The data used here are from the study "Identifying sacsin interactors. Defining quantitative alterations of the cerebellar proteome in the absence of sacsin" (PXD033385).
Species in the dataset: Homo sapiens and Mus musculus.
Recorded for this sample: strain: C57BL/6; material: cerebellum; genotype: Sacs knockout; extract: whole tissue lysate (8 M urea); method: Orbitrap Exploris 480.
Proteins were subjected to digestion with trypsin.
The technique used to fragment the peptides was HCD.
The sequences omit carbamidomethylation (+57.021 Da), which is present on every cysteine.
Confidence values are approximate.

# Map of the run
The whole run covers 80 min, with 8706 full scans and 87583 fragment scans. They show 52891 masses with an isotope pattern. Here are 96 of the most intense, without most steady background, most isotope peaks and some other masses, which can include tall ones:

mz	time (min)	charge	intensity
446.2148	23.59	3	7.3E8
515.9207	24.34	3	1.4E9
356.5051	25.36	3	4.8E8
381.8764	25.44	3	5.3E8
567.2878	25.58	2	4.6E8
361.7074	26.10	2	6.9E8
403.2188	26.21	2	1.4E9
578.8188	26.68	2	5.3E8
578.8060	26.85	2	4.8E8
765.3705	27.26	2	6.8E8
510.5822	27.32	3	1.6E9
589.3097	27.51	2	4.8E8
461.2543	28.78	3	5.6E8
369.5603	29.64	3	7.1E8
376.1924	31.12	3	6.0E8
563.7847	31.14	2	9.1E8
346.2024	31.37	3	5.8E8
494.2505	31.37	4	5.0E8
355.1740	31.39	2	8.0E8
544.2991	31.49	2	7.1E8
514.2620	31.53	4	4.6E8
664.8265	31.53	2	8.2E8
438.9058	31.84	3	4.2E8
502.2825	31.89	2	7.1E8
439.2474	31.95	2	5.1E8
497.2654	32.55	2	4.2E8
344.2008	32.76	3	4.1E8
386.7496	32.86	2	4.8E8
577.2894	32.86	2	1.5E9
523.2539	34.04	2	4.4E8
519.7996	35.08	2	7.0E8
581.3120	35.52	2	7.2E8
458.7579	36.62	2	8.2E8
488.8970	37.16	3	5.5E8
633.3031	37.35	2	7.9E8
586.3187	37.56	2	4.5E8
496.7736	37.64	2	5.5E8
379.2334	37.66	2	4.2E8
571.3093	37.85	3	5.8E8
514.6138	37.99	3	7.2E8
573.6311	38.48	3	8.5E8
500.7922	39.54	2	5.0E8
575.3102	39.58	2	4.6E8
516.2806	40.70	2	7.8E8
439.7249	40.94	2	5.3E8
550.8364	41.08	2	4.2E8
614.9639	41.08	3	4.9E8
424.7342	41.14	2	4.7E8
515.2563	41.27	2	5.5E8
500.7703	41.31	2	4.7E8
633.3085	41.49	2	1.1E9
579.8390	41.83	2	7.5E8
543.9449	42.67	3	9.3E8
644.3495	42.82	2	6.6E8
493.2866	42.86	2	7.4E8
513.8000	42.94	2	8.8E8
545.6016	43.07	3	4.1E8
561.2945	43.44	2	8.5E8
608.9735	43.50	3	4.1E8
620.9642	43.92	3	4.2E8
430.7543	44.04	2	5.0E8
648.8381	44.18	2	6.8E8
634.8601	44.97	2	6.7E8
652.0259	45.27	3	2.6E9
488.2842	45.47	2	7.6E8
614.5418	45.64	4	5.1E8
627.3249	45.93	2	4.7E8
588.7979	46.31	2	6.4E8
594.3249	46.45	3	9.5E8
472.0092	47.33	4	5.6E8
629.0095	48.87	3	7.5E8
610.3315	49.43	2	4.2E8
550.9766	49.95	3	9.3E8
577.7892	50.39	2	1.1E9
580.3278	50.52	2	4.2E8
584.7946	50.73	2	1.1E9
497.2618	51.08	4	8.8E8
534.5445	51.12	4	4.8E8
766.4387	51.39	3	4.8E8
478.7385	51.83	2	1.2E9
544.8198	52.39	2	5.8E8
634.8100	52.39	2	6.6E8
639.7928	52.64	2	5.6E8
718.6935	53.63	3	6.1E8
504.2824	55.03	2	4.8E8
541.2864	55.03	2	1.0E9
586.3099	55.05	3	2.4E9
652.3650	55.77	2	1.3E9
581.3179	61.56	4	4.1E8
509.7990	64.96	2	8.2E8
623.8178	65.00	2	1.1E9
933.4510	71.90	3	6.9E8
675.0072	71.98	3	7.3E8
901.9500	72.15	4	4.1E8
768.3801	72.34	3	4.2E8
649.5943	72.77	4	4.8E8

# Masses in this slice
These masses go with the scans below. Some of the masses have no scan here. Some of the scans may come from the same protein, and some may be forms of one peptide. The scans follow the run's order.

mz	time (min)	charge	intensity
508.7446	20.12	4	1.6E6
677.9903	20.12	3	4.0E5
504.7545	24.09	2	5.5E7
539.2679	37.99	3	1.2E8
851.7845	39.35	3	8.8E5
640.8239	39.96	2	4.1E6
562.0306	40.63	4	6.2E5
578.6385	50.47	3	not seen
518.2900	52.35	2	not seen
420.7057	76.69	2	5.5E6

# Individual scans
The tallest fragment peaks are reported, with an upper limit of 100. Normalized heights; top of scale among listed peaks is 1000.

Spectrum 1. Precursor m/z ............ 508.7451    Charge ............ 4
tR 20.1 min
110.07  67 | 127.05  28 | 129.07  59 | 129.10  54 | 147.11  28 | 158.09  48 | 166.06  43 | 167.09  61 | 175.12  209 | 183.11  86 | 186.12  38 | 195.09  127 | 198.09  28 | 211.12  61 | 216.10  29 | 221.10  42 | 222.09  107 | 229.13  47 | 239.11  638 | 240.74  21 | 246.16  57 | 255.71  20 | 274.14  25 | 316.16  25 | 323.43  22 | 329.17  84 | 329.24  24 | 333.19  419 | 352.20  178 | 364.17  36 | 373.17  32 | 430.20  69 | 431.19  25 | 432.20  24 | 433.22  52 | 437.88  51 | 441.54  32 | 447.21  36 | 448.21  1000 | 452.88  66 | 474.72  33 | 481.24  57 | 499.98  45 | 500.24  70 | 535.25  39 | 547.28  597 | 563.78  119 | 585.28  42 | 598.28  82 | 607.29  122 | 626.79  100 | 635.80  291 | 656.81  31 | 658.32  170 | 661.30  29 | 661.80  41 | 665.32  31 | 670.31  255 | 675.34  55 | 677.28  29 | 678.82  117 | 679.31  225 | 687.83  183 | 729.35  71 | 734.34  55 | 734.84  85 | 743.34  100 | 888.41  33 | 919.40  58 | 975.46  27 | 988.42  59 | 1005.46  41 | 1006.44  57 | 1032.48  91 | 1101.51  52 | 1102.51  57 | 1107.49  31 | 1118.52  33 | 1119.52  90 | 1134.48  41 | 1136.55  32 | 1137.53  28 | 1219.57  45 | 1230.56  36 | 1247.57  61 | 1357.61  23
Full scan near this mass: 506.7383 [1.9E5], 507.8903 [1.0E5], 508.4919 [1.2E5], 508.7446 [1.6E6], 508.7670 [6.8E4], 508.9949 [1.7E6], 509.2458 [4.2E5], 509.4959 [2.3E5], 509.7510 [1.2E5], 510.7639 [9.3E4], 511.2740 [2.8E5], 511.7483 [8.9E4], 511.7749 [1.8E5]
Suggested sequence: THLENNRFGGSGSQVDSAR (confidence 99%)
Matched peaks:
448.21 → y4
239.11 → b2
547.28 → y5
333.19 → y3
635.80 → b12++
670.31 → b13-H2O++
679.31 → b13++
175.12 → y1
352.20 → b3
658.32 → y6-NH3
607.29 → b11++
563.78 → b10++
626.79 → b12-H2O++
743.34 → b14++
734.84 → b14-NH3++
329.17 → y6-H2O++
598.28 → b11-H2O++
430.20 → y4-H2O
110.07 → imm(H)
211.12 → a2
246.16 → y2
481.24 → b4
675.34 → y6
734.34 → b14-H2O++
433.22 → b7++
158.09 → y1-NH3
229.13 → y2-NH3
221.10 → b2-H2O
535.25 → b9++
888.41 → y9-H2O
373.17 → y7-NH3++
216.10 → y4-NH3++
431.19 → y4-NH3
316.16 → y3-NH3
274.14 → y5++
1357.61 → b13

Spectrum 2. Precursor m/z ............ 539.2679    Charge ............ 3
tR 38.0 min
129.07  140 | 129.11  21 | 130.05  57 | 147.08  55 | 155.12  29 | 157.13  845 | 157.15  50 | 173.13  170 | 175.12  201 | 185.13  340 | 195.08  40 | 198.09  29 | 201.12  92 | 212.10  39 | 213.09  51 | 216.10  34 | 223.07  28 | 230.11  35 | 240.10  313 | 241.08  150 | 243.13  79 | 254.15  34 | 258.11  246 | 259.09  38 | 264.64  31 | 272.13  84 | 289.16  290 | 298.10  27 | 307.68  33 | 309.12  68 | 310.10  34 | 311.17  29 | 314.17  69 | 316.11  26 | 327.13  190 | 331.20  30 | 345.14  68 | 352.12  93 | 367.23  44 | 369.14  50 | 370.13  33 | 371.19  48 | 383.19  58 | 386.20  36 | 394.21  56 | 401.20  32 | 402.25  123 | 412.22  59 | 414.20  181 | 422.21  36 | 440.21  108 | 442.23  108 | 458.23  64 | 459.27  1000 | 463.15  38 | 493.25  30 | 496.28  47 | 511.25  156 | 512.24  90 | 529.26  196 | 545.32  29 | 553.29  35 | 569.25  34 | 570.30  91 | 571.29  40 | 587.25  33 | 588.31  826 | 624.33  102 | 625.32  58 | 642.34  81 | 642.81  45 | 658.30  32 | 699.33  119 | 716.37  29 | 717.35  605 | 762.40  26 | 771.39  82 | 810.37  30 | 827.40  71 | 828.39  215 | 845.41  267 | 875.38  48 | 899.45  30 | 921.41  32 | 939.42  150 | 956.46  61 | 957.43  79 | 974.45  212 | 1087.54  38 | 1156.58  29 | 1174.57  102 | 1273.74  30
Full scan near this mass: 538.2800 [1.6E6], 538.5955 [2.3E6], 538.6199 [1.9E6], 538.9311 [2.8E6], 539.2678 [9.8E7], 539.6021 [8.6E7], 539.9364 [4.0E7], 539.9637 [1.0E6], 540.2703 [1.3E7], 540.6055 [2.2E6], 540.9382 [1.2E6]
Suggested sequence: AIEQSIEQEEGLNR (confidence 99%)
Matched peaks:
459.27 → y4
157.13 → a2
588.31 → y5
717.35 → y6
185.13 → b2
240.10 → internal EQ-H2O
289.16 → y2
845.41 → y7
258.11 → internal EQ
828.39 → y7-NH3
974.45 → y8
175.12 → y1
529.26 → b5
327.13 → internal EQS-H2O
414.20 → y7-H2O++
173.13 → internal SI-CO
511.25 → b5-H2O
402.25 → y3
442.23 → b4
1174.57 → y10
624.33 → b6-H2O
201.12 → internal SI
570.30 → y5-H2O
272.13 → y2-NH3
771.39 → b7
642.34 → b6
957.43 → y8-NH3
243.13 → internal IE
827.40 → y7-H2O
314.17 → b3
345.14 → internal EQS
458.23 → internal IEQS
625.32 → b6-NH3
371.19 → internal IEQ
642.81 → y11-H2O++
571.29 → y5-NH3
1087.54 → y9
230.11 → internal EQ-CO
216.10 → internal QS
899.45 → b8
198.09 → internal QS-H2O
298.10 → internal EEG-H2O
316.11 → internal EEG
129.11 → imm(R)

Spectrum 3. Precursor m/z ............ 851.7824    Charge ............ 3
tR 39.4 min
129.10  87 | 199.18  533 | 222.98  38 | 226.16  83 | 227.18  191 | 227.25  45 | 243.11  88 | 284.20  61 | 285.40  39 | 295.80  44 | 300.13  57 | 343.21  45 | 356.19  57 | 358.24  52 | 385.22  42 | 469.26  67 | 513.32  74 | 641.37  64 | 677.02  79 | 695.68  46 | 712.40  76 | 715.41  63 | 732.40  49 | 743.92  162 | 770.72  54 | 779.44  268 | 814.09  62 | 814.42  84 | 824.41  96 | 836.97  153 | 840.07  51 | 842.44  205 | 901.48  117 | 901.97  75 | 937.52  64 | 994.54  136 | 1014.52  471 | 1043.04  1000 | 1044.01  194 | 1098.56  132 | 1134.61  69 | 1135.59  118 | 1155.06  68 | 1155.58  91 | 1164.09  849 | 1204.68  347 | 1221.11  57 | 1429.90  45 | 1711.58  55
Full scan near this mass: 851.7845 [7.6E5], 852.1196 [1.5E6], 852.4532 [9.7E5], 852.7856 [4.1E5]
Suggested sequence: LLGGQGPEEDAGPKPLGPQAQAVAPR (confidence 99%)
Matched peaks:
1043.04 → y21++
1164.09 → y24++
199.18 → a2
1014.52 → y20++
1204.68 → y12
779.44 → y16++
227.18 → b2
743.92 → y15++
836.97 → y17++
994.54 → y10
1098.56 → y22-NH3++
1135.59 → y23++
901.48 → y18++
1155.58 → y24-NH3++
243.11 → internal GGQ
226.16 → internal PK
712.40 → y7
513.32 → y5
469.26 → y9++
937.52 → y9
641.37 → y6
715.41 → y14++
814.09 → y25+++
284.20 → b3
300.13 → internal GGQG
356.19 → internal LGGQ
343.21 → y3

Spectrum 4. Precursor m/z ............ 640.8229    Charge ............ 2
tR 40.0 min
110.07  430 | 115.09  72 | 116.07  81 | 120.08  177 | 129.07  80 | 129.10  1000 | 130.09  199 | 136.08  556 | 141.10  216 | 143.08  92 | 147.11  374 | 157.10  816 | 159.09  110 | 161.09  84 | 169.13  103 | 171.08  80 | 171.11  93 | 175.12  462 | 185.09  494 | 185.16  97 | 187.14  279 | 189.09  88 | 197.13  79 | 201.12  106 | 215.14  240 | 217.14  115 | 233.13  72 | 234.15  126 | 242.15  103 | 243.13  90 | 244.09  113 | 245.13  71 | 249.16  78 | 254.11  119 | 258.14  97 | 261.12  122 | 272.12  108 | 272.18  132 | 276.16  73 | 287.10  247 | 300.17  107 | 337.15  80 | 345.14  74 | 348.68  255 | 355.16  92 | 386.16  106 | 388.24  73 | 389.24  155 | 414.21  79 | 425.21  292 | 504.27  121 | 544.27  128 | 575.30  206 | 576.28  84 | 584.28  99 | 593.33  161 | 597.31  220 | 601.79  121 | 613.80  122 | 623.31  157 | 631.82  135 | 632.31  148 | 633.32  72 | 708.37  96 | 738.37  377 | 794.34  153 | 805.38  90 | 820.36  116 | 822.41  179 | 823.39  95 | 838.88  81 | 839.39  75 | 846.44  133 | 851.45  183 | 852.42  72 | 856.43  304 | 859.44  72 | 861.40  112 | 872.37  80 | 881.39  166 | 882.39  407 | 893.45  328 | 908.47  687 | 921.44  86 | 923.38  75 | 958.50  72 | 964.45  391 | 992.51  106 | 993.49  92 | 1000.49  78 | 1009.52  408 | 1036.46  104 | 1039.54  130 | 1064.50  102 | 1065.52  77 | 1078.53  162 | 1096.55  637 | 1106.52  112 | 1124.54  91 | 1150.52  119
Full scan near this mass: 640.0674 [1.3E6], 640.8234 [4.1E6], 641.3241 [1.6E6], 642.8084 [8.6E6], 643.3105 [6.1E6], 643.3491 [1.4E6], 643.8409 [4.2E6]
Suggested sequence: SPSTGLYAN(+0.98)LEK (confidence 99%)
Matched peaks:
129.10 → y1-H2O
157.10 → a2
908.47 → y8
1096.55 → y10
136.08 → imm(Y)
185.09 → b2
1009.52 → y9
738.37 → y6
147.11 → y1
597.31 → y11++
575.30 → y5
130.09 → y1-NH3
851.45 → y7
389.24 → y3
632.31 → precursor-NH3++
631.82 → precursor-H2O++
504.27 → y4
254.11 → b3-H2O
272.12 → b3
258.14 → y2-H2O
355.16 → b4-H2O
276.16 → y2

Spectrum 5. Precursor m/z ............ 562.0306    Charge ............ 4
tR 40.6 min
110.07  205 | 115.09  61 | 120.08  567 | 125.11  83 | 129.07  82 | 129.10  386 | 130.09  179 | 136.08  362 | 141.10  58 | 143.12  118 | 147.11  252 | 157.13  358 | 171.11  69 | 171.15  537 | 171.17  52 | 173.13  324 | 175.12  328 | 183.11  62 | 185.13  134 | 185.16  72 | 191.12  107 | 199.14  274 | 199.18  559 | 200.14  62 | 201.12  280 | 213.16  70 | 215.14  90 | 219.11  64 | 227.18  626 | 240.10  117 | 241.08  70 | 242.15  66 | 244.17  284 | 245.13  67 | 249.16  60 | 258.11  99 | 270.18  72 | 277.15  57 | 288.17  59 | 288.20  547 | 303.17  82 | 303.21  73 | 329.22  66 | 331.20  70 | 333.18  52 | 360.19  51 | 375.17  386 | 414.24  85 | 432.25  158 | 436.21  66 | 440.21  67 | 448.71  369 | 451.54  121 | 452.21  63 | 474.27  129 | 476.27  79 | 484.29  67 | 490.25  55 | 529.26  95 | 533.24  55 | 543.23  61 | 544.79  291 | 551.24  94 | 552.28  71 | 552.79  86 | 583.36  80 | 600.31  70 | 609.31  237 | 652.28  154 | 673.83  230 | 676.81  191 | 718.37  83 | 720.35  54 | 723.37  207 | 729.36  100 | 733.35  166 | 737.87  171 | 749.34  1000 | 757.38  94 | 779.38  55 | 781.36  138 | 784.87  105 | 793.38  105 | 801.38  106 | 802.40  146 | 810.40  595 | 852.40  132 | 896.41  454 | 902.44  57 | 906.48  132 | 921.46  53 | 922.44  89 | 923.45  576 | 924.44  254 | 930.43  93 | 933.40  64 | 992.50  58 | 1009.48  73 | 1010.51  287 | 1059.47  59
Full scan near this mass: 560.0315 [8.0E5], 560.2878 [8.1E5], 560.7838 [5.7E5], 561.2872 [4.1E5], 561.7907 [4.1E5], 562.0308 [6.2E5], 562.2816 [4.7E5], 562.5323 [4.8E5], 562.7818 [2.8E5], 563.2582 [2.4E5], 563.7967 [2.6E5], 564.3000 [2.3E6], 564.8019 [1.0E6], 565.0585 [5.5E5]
Compared with scan 2, the neutral mass is about 629.31 Da heavier. Recurring here: scan 2's b2, b5 and y1.
Suggested sequence: AIEQSIEQEEGLNRSSADLR (confidence 99%)
Matched peaks:
288.20 → y2
157.13 → a2
175.12 → y1
544.79 → y10++
609.31 → y11++
673.83 → y12++
737.87 → y13++
802.40 → y14++
185.13 → b2
474.27 → y4
793.38 → y14-H2O++
729.36 → y13-NH3++
529.26 → b5
600.31 → y11-H2O++
902.44 → y16++

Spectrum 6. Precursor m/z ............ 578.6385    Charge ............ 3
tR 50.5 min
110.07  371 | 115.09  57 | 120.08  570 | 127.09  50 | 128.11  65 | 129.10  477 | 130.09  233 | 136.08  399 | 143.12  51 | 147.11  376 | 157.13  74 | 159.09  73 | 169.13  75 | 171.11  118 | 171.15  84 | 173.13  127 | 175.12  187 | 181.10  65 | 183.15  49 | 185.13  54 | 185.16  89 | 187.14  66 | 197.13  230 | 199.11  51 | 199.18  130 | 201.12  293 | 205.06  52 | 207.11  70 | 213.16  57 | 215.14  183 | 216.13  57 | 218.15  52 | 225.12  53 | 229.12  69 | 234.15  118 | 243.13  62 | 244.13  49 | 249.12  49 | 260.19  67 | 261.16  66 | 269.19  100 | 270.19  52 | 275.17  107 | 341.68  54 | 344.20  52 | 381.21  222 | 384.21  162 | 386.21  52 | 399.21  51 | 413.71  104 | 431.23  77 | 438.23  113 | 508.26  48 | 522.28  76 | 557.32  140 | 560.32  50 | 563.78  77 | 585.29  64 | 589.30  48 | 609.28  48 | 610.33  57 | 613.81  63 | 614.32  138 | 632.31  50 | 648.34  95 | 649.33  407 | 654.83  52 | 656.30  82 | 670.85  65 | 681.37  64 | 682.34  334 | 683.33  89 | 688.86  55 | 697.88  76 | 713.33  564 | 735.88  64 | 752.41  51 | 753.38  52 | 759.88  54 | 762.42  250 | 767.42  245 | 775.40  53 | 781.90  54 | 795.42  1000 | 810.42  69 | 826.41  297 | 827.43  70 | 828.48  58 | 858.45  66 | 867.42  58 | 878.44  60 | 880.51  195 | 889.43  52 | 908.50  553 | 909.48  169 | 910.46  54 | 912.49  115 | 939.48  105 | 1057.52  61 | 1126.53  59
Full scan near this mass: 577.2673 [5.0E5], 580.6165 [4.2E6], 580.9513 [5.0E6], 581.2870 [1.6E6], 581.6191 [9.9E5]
Suggested sequence: FGRYSALIIGM(+15.99)AYGAK (confidence 99%)
Matched peaks:
795.42 → b7
120.08 → imm(F)
713.33 → y7
908.50 → b8
129.10 → y1-H2O
649.33 → y7-CH4SO
136.08 → imm(Y)
147.11 → y1
682.34 → b6
826.41 → y8
201.12 → y2-NH3
762.42 → y8-CH4SO
767.42 → a7
130.09 → y1-NH3
438.23 → y4
275.17 → y3
939.48 → y9
413.71 → y8++
656.30 → y6
431.23 → internal IIGM(+15.99)
218.15 → y2

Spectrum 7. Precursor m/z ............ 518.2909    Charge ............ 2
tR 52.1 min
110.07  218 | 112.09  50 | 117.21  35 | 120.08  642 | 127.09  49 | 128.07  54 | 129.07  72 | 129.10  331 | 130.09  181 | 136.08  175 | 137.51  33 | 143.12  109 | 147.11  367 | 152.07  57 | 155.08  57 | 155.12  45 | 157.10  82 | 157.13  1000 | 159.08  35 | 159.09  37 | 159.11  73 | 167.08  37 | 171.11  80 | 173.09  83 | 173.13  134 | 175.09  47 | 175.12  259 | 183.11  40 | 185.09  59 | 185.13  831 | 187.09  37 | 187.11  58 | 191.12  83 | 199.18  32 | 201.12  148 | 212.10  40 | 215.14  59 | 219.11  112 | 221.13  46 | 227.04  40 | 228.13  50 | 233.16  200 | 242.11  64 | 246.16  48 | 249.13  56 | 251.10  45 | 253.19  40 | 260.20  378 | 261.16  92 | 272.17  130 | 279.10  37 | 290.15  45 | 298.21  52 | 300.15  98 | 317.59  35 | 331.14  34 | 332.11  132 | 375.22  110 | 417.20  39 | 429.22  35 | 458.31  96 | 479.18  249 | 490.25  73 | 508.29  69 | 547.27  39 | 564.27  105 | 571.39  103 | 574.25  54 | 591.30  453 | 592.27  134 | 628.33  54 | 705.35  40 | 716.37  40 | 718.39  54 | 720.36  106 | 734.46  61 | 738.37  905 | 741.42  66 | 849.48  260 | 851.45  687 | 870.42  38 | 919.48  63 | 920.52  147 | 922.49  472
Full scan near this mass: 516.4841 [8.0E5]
Suggested sequence: LAIFTDDIK (confidence 99%)
Matched peaks:
157.13 → a2
738.37 → y6
185.13 → b2
851.45 → y7
120.08 → imm(F)
922.49 → y8
591.30 → y5
260.20 → y2
147.11 → y1
129.10 → y1-H2O
479.18 → internal FTDD
233.16 → internal IF-CO
130.09 → y1-NH3
332.11 → internal TDD
375.22 → y3
720.36 → y6-H2O
261.16 → internal IF
490.25 → y4
249.13 → internal FT
298.21 → b3
221.13 → internal FT-CO
Looks chimeric with: LADYLVLAR (2+, m/z 517.30): y1 175.12, y2 246.16, b3 300.15, y4 458.31, y5 571.39, y7 849.48, y8 920.52

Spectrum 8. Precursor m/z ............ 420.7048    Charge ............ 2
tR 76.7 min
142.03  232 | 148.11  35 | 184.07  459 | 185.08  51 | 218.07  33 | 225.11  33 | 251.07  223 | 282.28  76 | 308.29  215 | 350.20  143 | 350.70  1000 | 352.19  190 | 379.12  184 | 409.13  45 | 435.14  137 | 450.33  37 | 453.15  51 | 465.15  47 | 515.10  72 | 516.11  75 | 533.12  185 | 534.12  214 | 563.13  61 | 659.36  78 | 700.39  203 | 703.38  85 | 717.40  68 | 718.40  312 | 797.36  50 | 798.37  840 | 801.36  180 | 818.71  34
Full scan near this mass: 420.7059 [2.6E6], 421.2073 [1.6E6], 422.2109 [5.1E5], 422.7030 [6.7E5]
Suggested sequence: unassigned

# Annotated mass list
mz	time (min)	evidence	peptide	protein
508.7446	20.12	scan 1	THLENNRFGGSGSQVDSAR	Psmd2
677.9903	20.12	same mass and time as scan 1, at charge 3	THLENNRFGGSGSQVDSAR	Psmd2
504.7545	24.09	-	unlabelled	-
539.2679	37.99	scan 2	AIEQSIEQEEGLNR	Stx1b
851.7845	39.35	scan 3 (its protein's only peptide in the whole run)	LLGGQGPEEDAGPKPLGPQAQAVAPR	Dpp6 (rests on one peptide)
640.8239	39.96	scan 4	SPSTGLYAN(+0.98)LEK	Sirt2
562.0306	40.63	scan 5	AIEQSIEQEEGLNRSSADLR	Stx1b
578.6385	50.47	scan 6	FGRYSALIIGM(+15.99)AYGAK	Atp5me
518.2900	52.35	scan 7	LAIFTDDIK	Stx1b
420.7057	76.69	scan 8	unlabelled	-

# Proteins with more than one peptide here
- Scans 2, 5 and 7: 3 peptides of Syntaxin-1B (Stx1b, P61264). These scans cover residues 94-113 and 173-181 of its 288 residues.